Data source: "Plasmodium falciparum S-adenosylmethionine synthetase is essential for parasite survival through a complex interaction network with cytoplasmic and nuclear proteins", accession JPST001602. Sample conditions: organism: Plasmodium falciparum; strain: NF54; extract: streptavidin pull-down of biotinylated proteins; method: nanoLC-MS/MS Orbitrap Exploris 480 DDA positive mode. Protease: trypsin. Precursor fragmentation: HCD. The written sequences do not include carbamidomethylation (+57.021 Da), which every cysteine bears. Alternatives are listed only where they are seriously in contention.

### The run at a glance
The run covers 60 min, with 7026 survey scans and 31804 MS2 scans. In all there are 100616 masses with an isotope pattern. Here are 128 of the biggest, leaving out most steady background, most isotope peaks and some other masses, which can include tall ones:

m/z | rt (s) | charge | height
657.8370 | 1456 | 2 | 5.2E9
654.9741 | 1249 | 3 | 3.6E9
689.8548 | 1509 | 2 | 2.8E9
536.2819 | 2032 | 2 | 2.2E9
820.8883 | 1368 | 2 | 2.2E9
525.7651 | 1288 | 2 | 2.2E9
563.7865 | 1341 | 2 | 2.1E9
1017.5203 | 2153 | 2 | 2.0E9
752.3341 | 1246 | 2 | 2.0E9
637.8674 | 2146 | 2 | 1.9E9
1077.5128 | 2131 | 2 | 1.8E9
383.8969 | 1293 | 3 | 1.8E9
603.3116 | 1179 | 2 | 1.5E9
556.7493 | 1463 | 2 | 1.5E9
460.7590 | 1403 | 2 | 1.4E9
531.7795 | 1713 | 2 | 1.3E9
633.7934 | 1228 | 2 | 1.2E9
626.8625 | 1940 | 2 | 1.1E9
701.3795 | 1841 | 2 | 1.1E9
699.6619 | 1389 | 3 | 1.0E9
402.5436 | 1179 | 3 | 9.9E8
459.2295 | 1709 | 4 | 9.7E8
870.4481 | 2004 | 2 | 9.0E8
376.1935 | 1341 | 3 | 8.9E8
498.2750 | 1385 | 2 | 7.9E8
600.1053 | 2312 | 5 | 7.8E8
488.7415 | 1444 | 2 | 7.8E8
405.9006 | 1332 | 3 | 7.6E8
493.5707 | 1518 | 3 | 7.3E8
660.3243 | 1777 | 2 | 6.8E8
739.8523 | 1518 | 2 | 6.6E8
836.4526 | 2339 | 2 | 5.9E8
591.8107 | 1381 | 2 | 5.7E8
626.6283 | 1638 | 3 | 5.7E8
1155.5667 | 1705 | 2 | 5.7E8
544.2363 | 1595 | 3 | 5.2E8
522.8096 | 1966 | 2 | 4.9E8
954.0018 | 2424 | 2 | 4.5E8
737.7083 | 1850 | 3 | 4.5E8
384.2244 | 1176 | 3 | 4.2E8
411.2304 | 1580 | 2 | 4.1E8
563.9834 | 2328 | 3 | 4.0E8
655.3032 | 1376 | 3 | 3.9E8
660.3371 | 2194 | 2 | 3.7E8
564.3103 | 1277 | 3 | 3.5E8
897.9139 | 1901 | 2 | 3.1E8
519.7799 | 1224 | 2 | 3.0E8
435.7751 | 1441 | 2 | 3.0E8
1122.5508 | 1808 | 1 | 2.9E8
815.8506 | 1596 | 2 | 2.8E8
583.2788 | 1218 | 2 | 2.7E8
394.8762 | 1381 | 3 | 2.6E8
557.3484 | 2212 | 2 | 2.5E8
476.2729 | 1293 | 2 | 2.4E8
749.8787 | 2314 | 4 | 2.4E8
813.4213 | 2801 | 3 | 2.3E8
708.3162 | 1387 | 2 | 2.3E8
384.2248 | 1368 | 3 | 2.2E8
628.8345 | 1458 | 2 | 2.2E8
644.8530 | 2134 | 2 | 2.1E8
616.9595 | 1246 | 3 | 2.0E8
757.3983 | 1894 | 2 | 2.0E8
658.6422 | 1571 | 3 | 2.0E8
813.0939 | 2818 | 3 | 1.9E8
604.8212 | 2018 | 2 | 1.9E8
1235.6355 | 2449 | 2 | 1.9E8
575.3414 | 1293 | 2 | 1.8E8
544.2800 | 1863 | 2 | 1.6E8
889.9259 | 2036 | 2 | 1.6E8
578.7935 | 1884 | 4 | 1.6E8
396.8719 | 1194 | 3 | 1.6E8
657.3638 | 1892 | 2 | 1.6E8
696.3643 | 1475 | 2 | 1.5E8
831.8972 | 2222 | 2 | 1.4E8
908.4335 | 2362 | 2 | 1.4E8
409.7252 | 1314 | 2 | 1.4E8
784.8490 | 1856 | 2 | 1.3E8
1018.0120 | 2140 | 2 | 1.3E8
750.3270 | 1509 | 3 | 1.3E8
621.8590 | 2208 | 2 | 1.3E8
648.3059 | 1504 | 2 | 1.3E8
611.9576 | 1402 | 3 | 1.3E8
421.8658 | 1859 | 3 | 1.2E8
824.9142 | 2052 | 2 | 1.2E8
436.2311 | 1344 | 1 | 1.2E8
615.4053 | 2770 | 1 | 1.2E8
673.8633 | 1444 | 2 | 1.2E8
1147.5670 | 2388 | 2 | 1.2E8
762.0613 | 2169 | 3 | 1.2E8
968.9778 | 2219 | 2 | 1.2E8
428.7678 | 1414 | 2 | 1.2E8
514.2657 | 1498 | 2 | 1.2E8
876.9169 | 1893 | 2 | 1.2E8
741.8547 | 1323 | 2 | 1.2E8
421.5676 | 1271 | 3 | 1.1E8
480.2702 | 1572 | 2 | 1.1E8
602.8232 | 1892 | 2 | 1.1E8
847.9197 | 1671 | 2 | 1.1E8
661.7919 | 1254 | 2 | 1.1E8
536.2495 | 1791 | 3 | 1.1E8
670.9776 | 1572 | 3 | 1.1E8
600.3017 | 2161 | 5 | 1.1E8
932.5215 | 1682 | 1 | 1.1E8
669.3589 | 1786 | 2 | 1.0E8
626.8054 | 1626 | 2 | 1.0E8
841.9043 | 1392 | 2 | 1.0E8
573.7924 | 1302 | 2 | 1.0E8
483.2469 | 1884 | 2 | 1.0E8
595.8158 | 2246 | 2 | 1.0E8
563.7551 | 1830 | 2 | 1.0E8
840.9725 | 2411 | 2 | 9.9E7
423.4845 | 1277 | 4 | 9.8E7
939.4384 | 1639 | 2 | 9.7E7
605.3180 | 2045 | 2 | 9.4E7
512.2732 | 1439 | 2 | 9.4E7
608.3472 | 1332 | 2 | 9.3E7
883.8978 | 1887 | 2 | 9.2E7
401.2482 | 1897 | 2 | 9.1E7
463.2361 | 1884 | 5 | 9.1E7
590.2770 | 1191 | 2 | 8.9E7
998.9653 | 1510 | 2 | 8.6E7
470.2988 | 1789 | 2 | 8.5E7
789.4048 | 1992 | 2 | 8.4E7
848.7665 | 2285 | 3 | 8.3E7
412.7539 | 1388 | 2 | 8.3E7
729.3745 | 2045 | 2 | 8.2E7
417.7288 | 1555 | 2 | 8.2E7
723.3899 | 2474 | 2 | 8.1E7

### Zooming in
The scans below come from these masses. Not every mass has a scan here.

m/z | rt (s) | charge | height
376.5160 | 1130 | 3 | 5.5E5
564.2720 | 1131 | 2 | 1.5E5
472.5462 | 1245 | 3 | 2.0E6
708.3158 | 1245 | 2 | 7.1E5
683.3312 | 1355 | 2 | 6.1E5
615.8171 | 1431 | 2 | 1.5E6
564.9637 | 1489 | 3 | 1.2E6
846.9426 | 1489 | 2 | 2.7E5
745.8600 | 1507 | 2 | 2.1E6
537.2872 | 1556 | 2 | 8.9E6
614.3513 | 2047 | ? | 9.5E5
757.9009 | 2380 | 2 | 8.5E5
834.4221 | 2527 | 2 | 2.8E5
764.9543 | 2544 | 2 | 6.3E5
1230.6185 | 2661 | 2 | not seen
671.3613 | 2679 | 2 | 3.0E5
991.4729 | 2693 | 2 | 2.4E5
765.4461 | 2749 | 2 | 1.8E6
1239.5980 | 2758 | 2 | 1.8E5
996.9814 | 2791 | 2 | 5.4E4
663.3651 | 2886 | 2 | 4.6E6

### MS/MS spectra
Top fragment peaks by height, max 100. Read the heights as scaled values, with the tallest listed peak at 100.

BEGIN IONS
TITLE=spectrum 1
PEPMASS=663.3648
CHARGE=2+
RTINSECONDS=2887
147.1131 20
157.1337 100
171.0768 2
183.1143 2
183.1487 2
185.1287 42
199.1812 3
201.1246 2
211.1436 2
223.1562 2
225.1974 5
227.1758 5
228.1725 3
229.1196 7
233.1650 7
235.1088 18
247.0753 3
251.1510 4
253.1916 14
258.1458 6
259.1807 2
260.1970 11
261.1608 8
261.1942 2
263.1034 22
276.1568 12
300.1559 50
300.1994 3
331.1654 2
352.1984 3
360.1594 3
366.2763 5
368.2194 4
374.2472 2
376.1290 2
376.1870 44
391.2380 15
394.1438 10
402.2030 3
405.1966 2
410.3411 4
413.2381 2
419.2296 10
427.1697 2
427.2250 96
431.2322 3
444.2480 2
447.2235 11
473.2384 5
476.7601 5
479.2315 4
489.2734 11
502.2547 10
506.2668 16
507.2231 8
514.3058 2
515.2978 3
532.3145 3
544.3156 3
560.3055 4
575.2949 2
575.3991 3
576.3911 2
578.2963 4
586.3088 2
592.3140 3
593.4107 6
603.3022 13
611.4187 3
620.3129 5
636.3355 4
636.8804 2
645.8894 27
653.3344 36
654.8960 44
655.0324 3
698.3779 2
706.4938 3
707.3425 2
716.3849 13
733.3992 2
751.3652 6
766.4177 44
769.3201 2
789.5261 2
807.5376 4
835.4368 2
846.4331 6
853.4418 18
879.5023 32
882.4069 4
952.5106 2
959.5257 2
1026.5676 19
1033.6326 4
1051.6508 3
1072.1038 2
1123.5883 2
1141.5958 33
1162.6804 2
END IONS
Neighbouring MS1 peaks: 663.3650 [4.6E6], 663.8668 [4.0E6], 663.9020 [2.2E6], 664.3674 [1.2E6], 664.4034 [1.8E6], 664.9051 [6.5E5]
Matched peaks:
147.1131 y1 +K
260.1970 y2 +L
391.2380 y3 +M
506.2668 y4 +D
653.3344 y5 +F
766.4177 y6 +L
879.5023 y7 +L
1026.5676 y8 +F
1141.5958 y9 +D
185.1287 b2 +AL
300.1559 b3 +D
447.2235 b4 +F
560.3055 b5 +L
1123.5883 y9-H2O
157.1337 a2
419.2296 a4
532.3145 a5
199.1812 int(LL-CO)
201.1246 int(LD-CO)
227.1758 int(LL)
229.1196 int(LD)
233.1650 int(FL-CO)
235.1088 int(DF-CO)
247.0753 int(DM)
261.1608 int(FL)
263.1034 int(DF)
360.1594 int(DML)
374.2472 int(FLL)
376.1870 int(LDF)
394.1438 int(FDM)
489.2734 int(LDFL)
Putative peptide: ALDFLLFDMLK 99%

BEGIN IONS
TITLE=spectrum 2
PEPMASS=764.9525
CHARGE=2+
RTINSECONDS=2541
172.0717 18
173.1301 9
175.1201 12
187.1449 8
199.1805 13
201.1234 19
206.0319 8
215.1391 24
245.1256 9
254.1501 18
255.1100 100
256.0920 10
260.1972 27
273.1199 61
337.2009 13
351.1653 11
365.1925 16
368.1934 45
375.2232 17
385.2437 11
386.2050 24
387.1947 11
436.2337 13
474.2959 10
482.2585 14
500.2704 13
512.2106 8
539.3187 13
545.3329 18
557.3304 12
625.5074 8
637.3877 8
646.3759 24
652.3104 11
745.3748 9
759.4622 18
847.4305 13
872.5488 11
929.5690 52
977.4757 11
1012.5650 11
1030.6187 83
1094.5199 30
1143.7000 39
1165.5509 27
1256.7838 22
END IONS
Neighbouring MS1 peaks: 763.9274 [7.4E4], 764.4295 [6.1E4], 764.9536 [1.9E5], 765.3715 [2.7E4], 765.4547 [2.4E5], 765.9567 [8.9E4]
Matched peaks:
260.1972 y2 +IK
375.2232 y3 +D
474.2959 y4 +V
545.3329 y5 +A
646.3759 y6 +T
759.4622 y7 +I
872.5488 y8 +I
929.5690 y9 +G
1030.6187 y10 +T
1143.7000 y11 +I
1256.7838 y12 +L
172.0717 b2 +NG
273.1199 b3 +T
386.2050 b4 +L
255.1100 b3-H2O
256.0920 b3-NH3
368.1934 b4-H2O
482.2585 b5-NH3
245.1256 a3
187.1449 int(TL-CO)
215.1391 int(TL)
385.2437 int(GTLI)
Putative peptide: NGTLITGIITAVDIK 99%

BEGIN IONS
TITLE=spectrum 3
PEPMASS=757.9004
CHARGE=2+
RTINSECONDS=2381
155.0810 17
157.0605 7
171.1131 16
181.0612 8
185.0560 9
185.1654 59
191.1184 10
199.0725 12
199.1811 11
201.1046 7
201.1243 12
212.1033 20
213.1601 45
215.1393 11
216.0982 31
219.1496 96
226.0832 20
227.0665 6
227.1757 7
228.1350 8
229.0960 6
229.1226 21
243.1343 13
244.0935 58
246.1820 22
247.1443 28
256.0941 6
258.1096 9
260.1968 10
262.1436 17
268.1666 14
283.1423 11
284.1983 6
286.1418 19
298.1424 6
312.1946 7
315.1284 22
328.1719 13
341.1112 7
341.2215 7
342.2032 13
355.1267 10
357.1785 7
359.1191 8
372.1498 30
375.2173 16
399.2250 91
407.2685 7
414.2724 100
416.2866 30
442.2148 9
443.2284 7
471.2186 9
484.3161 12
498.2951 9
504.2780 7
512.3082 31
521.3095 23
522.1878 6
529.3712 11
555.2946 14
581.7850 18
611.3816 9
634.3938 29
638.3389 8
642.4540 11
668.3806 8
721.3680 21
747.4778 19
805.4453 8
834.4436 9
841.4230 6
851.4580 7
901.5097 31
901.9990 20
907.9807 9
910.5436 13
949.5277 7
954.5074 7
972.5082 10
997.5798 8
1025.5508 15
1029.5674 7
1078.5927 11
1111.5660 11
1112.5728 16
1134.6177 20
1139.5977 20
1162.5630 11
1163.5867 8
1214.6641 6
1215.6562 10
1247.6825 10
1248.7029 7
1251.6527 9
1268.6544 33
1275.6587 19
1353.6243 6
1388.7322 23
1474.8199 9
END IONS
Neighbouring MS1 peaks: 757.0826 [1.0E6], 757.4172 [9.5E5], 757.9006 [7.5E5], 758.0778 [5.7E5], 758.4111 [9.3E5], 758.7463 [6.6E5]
Matched peaks:
260.1968 y2 +IK
407.2685 y3 +F
521.3095 y4 +N
634.3938 y5 +I
747.4778 y6 +I
910.5436 y7 +Y
1268.6544 y10 +END
247.1443 b2 +FV
504.2780 y4-NH3
219.1496 a2
Putative peptide: FVENDYIINFIK 99%
Apparently also in the isolation window: NEAGVPMVNLLHNENIIPGIK/3 at m/z 758.08, with b2 244.0935, b3 315.1284, b4 372.1498, y4 414.2724, b5 471.2186, b12 1275.6587

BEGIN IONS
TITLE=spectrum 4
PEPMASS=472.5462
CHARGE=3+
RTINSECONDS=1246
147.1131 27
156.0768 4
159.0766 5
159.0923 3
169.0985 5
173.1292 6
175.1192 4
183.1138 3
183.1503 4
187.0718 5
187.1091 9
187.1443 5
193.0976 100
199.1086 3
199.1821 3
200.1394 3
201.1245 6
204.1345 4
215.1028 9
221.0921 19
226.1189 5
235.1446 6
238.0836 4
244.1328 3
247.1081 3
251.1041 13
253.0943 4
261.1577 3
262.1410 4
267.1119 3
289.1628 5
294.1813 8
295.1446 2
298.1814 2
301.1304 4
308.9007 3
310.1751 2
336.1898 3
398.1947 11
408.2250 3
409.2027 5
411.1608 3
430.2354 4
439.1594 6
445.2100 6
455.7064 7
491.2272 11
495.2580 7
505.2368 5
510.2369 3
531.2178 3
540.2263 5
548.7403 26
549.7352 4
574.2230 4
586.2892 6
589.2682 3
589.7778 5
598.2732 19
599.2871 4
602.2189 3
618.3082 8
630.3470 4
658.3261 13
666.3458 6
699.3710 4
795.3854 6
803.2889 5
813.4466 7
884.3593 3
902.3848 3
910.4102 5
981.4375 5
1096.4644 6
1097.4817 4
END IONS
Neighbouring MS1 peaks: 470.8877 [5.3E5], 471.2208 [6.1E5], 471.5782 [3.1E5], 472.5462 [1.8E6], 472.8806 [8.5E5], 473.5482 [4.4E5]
Matched peaks:
147.1131 y1 +K
294.1813 y2 +F
408.2250 y3 +N
495.2580 y4 +S
658.3261 y5 +Y
795.3854 y6 +H
398.1947 y6(2+)
910.4102 y7 +D
455.7064 y7(2+)
981.4375 y8 +A
491.2272 y8(2+)
1096.4644 y9 +D
548.7403 y9(2+)
598.2732 y10(2+) +V
221.0921 b2 +GY
540.2263 y9-NH3(2+)
589.2682 y10-H2O(2+)
193.0976 a2
159.0766 int(DA-CO)
187.0718 int(DA)
187.1091 int(VD-CO)
215.1028 int(VD)
251.1041 int(YS)
253.0943 int(DH)
301.1304 int(HY)
439.1594 int(DADH)
Putative peptide: GYVDADHYSNFK 99%

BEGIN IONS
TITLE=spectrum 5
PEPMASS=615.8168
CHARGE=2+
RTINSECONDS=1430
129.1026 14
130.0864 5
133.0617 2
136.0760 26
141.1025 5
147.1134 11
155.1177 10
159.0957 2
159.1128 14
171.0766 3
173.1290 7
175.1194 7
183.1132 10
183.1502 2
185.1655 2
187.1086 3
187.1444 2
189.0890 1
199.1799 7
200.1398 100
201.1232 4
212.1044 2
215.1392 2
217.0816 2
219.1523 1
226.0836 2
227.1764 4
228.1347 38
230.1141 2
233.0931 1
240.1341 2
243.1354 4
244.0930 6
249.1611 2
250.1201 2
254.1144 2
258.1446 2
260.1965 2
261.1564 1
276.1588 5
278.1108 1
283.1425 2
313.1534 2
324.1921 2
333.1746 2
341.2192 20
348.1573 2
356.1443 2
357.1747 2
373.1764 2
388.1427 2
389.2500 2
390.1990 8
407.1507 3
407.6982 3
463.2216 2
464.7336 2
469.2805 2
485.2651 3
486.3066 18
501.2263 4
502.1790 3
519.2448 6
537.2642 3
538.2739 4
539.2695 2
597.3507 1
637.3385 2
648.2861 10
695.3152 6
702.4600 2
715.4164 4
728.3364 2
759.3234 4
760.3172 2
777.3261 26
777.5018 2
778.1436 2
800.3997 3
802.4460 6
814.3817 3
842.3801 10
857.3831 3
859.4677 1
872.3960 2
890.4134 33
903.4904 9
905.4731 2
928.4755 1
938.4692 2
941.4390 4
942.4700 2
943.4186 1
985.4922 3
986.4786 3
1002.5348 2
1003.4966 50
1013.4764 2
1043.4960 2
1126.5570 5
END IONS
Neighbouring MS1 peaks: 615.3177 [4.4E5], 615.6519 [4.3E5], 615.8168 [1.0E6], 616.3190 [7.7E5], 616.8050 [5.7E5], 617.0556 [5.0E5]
Matched peaks:
147.1134 y1 +K
276.1588 y2 +E
390.1990 y3 +N
519.2448 y4 +E
648.2861 y5 +E
777.3261 y6 +E
890.4134 y7 +L
1003.4966 y8 +L
228.1347 b2 +NI
341.2192 b3 +L
129.1026 y1-H2O
130.0864 y1-NH3
258.1446 y2-H2O
373.1764 y3-NH3
759.3234 y6-H2O
872.3960 y7-H2O
985.4922 y8-H2O
986.4786 y8-NH3
324.1921 b3-NH3
200.1398 a2
199.1799 int(IL-CO)
215.1392 int(LE-CO)
226.0836 int(EN-H2O)
227.1764 int(IL)
243.1354 int(LE)
244.0930 int(EN)
485.2651 int(LLEE)
502.1790 int(EEEN)
Putative peptide: NILLEEENEK 99%

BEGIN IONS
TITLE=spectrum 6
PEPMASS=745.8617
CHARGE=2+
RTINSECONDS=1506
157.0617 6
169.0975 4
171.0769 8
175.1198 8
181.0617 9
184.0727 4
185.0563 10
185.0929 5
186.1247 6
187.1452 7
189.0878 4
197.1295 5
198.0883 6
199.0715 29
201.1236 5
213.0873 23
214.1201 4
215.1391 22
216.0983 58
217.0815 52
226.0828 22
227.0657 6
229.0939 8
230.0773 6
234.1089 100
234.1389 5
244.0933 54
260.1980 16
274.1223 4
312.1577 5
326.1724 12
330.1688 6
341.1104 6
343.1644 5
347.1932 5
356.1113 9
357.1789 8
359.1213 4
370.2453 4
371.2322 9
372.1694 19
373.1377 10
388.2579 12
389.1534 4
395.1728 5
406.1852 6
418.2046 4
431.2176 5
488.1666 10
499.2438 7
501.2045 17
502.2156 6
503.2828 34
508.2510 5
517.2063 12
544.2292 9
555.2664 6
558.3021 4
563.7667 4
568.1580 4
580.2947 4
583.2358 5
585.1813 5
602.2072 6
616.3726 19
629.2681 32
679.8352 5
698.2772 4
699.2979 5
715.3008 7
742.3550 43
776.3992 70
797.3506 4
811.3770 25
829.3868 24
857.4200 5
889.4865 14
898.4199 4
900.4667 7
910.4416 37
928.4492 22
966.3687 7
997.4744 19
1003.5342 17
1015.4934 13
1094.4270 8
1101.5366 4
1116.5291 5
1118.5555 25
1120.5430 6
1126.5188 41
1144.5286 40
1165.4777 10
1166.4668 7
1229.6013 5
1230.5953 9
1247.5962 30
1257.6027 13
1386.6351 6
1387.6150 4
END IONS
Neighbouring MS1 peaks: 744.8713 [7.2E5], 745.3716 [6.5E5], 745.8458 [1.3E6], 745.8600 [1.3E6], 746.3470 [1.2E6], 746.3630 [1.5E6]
Matched peaks:
234.1089 y2 +TN
347.1932 y3 +I
372.1694 b3 +AYH
501.2045 b4 +E
629.2681 b5 +Q
742.3550 b6 +L
829.3868 b7 +S
928.4492 b8 +V
1015.4934 b9 +S
508.2510 b9(2+)
1144.5286 b10 +E
1257.6027 b11 +I
679.8352 b12(2+) +T
216.0983 y2-H2O
217.0815 y2-NH3
330.1688 y3-NH3
1101.5366 y10-H2O
811.3770 b7-H2O
406.1852 b7-H2O(2+)
910.4416 b8-H2O
997.4744 b9-H2O
499.2438 b9-H2O(2+)
1126.5188 b10-H2O
563.7667 b10-H2O(2+)
1116.5291 a10
187.1452 int(IT-CO)
197.1295 int(IT-H2O)
201.1236 int(LS)
215.1391 int(IT)
431.2176 int(SEIT)
Putative peptide: AYHEQLSVSEITN 99%

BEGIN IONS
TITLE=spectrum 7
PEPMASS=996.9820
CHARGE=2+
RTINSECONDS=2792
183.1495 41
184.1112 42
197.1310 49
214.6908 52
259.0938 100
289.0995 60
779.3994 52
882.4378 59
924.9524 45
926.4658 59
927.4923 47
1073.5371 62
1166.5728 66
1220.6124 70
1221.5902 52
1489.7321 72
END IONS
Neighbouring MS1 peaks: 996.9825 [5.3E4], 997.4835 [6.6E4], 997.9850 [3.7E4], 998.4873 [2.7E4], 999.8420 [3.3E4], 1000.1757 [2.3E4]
Matched peaks:
779.3994 y6
926.4658 y7 +F
1073.5371 y8 +F
1220.6124 y9 +F
259.0938 b2 +EE
Putative peptide: EELCQLFFFNEFIEK 90%

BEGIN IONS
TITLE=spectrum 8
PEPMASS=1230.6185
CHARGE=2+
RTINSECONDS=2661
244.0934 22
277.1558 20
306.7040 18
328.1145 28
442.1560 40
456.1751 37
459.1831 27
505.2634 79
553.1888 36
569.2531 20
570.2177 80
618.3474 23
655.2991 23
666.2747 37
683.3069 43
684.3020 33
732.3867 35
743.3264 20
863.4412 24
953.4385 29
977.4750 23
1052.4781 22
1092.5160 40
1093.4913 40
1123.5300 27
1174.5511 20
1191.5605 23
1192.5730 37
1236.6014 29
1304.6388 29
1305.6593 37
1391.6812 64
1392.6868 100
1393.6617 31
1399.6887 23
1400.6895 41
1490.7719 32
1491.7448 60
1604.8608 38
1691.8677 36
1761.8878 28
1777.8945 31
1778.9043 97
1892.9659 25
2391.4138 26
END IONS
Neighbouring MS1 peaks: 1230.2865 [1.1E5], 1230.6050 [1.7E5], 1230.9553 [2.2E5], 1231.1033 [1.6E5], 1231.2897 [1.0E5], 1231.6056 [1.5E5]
Matched peaks:
505.2634 y4
618.3474 y5 +I
732.3867 y6 +N
863.4412 y7 +M
977.4750 y8 +N
1092.5160 y9 +D
1191.5605 y10 +V
1304.6388 y11 +L
1391.6812 y12 +S
1490.7719 y13 +V
1777.8945 y16 +SSL
442.1560 b4
570.2177 b5 +Q
683.3069 b6 +I
1174.5511 y10-NH3
553.1888 b5-NH3
666.2747 b6-NH3
953.4385 b9-NH3
1052.4781 b10-NH3
244.0934 int(DQ)
328.1145 int(PDD)
456.1751 int(PDDQ)
1392.6868 y12 iso1
Putative peptide: NPDDQISSLVSLVDNMNITQEK 90%

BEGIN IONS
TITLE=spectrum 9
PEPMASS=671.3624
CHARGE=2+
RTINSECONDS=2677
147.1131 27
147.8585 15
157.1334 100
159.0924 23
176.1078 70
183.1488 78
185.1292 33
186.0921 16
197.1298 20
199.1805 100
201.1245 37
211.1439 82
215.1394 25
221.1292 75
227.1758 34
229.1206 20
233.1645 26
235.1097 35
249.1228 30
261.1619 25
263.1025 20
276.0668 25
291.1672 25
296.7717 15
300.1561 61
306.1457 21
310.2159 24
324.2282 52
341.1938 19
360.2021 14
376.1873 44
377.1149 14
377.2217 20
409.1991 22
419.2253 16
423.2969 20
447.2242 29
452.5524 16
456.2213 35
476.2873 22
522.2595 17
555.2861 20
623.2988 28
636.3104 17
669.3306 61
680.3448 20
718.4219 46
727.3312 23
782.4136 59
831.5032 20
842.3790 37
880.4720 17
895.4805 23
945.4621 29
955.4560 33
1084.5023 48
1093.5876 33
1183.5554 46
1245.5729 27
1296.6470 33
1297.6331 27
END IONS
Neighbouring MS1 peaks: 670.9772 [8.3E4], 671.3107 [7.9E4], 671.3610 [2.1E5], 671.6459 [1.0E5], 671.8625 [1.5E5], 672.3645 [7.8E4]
Against scan 1, this peptide measures about 16.00 Da heavier. The peaks in common include that scan's b2, b3, b4 and y1. Shifted by that mass: that scan's y4 to 522.2595, y5 to 669.3306, y6 to 782.4136.
Matched peaks:
147.1131 y1 +K
522.2595 y4 +DM(ox)L
669.3306 y5 +F
782.4136 y6 +L
185.1292 b2 +AL
300.1561 b3 +D
447.2242 b4 +F
831.5032 y7-CH4SO
157.1334 a2
Putative peptide: ALDFLLFDM(ox)LK 99%

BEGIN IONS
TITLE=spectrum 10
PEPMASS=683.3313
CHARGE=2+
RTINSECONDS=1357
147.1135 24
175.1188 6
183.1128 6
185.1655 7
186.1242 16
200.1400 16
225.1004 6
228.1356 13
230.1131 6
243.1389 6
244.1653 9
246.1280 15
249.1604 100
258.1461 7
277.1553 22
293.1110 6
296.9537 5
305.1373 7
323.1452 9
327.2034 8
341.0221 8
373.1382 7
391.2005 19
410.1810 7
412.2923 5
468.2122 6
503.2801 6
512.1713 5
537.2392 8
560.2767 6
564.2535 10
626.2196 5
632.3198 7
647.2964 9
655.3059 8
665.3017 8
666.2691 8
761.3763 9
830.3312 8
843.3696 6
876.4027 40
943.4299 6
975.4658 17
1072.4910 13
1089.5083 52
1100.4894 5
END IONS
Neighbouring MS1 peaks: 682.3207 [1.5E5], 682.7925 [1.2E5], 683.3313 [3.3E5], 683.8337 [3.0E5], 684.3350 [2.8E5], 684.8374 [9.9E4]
Matched peaks:
147.1135 y1 +K
503.2801 y4 +ENI
632.3198 y5 +E
761.3763 y6 +E
876.4027 y7 +D
975.4658 y8 +V
1089.5083 y9 +N
277.1553 b2 +YI
391.2005 b3 +N
1072.4910 y9-NH3
249.1604 a2
200.1400 int(IN-CO)
228.1356 int(IN)
327.2034 int(INV)
373.1382 int(EEN)
Putative peptide: YINVDEEENIK 99%

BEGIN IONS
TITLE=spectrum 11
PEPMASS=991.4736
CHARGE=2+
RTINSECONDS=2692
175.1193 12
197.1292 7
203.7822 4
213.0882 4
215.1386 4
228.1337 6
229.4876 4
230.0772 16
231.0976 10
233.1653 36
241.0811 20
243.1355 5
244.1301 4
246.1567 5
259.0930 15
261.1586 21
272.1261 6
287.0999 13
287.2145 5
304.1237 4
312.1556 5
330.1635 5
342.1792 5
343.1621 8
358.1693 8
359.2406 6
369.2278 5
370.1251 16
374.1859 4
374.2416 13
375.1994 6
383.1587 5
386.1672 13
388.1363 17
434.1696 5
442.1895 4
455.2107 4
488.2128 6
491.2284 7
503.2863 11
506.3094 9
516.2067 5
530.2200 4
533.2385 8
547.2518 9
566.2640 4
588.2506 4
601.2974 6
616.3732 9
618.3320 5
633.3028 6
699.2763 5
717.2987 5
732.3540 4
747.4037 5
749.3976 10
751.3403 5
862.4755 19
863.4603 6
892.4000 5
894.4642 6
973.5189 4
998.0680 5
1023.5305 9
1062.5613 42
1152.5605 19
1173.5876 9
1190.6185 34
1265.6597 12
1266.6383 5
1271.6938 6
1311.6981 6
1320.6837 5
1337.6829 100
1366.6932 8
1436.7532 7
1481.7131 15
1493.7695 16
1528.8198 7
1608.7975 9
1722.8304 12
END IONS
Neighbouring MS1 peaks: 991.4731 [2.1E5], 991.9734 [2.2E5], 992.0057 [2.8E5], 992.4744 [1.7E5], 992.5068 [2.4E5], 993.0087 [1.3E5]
Matched peaks:
261.1586 y2 +NK
374.2416 y3 +I
503.2863 y4 +E
616.3732 y5 +L
747.4037 y6 +M
894.4642 y7 +F
1023.5305 y8 +E
1152.5605 y9 +E
1265.6597 y10 +L
1366.6932 y11 +T
1481.7131 y12 +D
259.0930 b2 +EE
388.1363 b3 +E
717.2987 b6 +IDT
244.1301 y2-NH3
732.3540 y12-H2O(2+)
241.0811 b2-H2O
370.1251 b3-H2O
699.2763 b6-H2O
231.0976 a2
Putative peptide: EEEIDTLEEFMLEINK 99%
Apparently also in the isolation window: FINDGVFQAELNEFLAR/2 at m/z 992.01, with y1 175.1193, y2 246.1567, y3 359.2406, y4 506.3094, b5 547.2518, y6 749.3976, y7 862.4755, y9 1062.5613, y10 1190.6185, y11 1337.6829, y12 1436.7532

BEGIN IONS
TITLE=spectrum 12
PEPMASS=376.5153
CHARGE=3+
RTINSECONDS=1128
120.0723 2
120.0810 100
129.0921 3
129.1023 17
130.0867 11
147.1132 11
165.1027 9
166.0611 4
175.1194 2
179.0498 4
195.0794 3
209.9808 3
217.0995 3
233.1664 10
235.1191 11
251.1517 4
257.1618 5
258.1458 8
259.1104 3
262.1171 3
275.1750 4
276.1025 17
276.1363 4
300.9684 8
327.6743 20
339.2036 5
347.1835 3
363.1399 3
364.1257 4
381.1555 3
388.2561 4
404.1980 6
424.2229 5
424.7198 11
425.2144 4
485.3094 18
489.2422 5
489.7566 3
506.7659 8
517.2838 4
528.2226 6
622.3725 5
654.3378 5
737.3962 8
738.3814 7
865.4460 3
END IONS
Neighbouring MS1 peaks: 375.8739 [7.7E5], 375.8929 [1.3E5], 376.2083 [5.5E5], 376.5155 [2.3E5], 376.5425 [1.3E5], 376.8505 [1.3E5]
Matched peaks:
179.0498 y1 +C
276.1025 y2 +P
404.1980 y3 +K
517.2838 y4 +L
654.3378 y5 +H
327.6743 y5(2+)
262.1171 b2 +FN
235.1191 int(PH)
251.1517 int(HL)
120.0810 F immonium
Putative peptide: FNDPHLKPC 99%

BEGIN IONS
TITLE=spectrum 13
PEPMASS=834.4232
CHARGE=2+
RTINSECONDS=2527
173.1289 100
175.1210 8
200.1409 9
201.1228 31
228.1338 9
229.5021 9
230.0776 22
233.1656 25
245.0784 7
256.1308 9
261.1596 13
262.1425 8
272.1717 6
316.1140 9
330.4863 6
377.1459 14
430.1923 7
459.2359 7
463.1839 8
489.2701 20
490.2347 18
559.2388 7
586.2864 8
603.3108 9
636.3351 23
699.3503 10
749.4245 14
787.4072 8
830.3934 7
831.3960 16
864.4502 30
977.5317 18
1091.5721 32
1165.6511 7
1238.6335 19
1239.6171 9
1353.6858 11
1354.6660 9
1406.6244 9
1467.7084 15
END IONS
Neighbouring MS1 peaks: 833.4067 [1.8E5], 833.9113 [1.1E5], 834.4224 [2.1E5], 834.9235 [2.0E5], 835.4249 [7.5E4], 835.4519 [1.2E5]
Matched peaks:
262.1425 y2 +DK
489.2701 y4 +NI
636.3351 y5 +F
749.4245 y6 +I
864.4502 y7 +D
977.5317 y8 +L
1091.5721 y9 +N
1238.6335 y10 +F
1353.6858 y11 +D
1467.7084 y12 +N
201.1228 b2 +SI
430.1923 b4 +ND
173.1289 a2
200.1409 int(IN-CO)
228.1338 int(IN)
230.0776 int(ND)
233.1656 int(IF-CO)
261.1596 int(IF)
377.1459 int(NDF)
Putative peptide: SINDFNLDIFNIDK 99%

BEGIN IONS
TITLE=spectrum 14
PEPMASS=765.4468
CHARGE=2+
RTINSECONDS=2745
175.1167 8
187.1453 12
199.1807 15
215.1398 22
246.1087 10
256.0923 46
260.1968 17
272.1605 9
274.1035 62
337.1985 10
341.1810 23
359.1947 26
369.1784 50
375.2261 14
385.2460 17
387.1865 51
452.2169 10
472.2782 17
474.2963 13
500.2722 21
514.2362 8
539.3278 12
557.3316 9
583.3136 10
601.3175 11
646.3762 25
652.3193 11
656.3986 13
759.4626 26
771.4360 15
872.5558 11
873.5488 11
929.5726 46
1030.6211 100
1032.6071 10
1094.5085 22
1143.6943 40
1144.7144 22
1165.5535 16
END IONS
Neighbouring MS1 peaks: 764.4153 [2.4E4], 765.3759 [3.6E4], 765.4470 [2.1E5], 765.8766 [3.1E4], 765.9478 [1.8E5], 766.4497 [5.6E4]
Against scan 2, this peptide measures about 0.99 Da heavier. Recurring here: that scan's y3, y4, y6, y7, y8, y9, y10 and y11. Moved by the same mass: scan 2's b3 to 274.1035, b4 to 387.1865.
Matched peaks:
260.1968 y2 +IK
375.2261 y3 +D
474.2963 y4 +V
646.3762 y6 +TA
759.4626 y7 +I
872.5558 y8 +I
929.5726 y9 +G
1030.6211 y10 +T
1143.6943 y11 +I
274.1035 b3 +N(deam)GT
387.1865 b4 +L
500.2722 b5 +I
601.3175 b6 +T
771.4360 b8 +GI
256.0923 b3-H2O
369.1784 b4-H2O
583.3136 b6-H2O
246.1087 a3
359.1947 a4
472.2782 a5
187.1453 int(TL-CO)
215.1398 int(TL)
272.1605 int(GTL)
385.2460 int(GTLI)
Putative peptide: N(deam)GTLITGIITAVDIK 98%

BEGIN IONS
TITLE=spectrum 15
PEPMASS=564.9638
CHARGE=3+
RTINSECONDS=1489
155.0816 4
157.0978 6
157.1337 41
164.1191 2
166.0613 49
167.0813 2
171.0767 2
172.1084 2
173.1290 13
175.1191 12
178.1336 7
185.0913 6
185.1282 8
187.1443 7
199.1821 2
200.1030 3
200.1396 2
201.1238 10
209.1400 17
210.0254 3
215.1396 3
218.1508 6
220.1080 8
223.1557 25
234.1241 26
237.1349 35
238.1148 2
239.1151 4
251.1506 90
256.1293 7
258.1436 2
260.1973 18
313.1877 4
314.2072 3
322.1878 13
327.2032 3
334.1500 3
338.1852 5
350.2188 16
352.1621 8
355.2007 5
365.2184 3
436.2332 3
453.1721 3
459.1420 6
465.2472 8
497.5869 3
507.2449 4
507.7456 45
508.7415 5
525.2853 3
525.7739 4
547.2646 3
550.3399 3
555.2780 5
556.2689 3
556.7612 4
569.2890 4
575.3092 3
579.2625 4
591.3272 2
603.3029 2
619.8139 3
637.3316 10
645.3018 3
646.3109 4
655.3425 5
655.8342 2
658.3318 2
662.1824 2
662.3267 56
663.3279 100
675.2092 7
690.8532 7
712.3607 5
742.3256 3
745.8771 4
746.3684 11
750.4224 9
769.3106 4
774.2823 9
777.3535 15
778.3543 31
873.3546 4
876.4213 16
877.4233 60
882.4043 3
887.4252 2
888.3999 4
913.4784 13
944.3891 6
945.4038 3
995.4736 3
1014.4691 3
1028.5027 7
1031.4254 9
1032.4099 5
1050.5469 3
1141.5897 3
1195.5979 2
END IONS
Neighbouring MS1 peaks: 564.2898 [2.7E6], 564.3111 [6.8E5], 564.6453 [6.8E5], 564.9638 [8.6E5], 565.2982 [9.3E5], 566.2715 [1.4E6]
Matched peaks:
218.1508 y2 +AK
365.2184 y3 +F
637.3316 y6 +GTN
750.4224 y7 +L
913.4784 y8 +Y
1050.5469 y9 +H
525.7739 y9(2+)
569.2890 y10(2+) +S
619.8139 y11(2+) +T
655.3425 y12(2+) +A
690.8532 y13(2+) +A
185.1282 b2 +AI
313.1877 b3 +Q
200.1396 y2-H2O
201.1238 y2-NH3
745.8771 y14-H2O(2+)
746.3684 y14-NH3(2+)
655.8342 b13-H2O(2+)
157.1337 a2
Putative peptide: AIQAATSHYLGTNFAK 90%
Apparently also in the isolation window: LHVDPENFR/2 at m/z 563.79, with y1 175.1191, b2 251.1506, y2 322.1878, b3 350.2188, y3 436.2332, b4 465.2472, y5 662.3267, y6 777.3535, y7 876.4213

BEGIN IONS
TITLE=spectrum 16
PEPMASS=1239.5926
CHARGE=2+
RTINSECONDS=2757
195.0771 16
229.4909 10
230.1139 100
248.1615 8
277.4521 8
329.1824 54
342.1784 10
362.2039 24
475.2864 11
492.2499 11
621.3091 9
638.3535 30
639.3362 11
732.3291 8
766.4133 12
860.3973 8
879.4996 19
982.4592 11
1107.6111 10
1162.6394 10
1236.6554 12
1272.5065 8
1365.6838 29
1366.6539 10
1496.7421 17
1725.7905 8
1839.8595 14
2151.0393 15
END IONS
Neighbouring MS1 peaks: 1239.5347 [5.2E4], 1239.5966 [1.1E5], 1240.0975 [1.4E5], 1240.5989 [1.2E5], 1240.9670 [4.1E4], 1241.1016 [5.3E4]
Matched peaks:
248.1615 y2 +TK
362.2039 y3 +N
475.2864 y4 +I
638.3535 y5 +Y
766.4133 y6 +Q
879.4996 y7 +L
1107.6111 y9 +DI
1236.6554 y10 +E
1365.6838 y11 +E
1496.7421 y12 +M
1839.8595 y15 +DDL
230.1139 b2 +TQ
329.1824 b3 +V
492.2499 b4 +Y
982.4592 b8
621.3091 b5-H2O
Putative peptide: TQVYFDDLMEEDILQYINTK 99%

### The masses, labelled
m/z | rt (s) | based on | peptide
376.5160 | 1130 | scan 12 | FNDPHLKPC
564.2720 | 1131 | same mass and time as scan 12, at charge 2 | FNDPHLKPC
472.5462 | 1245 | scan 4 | GYVDADHYSNFK
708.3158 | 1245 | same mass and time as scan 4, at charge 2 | GYVDADHYSNFK
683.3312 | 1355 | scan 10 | YINVDEEENIK
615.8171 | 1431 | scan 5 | NILLEEENEK
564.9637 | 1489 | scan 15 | AIQAATSHYLGTNFAK
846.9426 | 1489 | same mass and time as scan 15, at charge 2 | AIQAATSHYLGTNFAK
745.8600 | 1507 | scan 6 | AYHEQLSVSEITN
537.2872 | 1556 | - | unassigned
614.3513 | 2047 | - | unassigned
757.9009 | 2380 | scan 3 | FVENDYIINFIK
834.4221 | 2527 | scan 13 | SINDFNLDIFNIDK
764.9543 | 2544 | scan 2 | NGTLITGIITAVDIK
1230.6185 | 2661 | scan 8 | NPDDQISSLVSLVDNMNITQEK
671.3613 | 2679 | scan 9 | ALDFLLFDM(ox)LK
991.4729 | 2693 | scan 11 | EEEIDTLEEFMLEINK
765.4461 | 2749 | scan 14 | N(deam)GTLITGIITAVDIK
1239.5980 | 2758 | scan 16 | TQVYFDDLMEEDILQYINTK
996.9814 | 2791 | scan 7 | EELCQLFFFNEFIEK
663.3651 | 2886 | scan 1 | ALDFLLFDMLK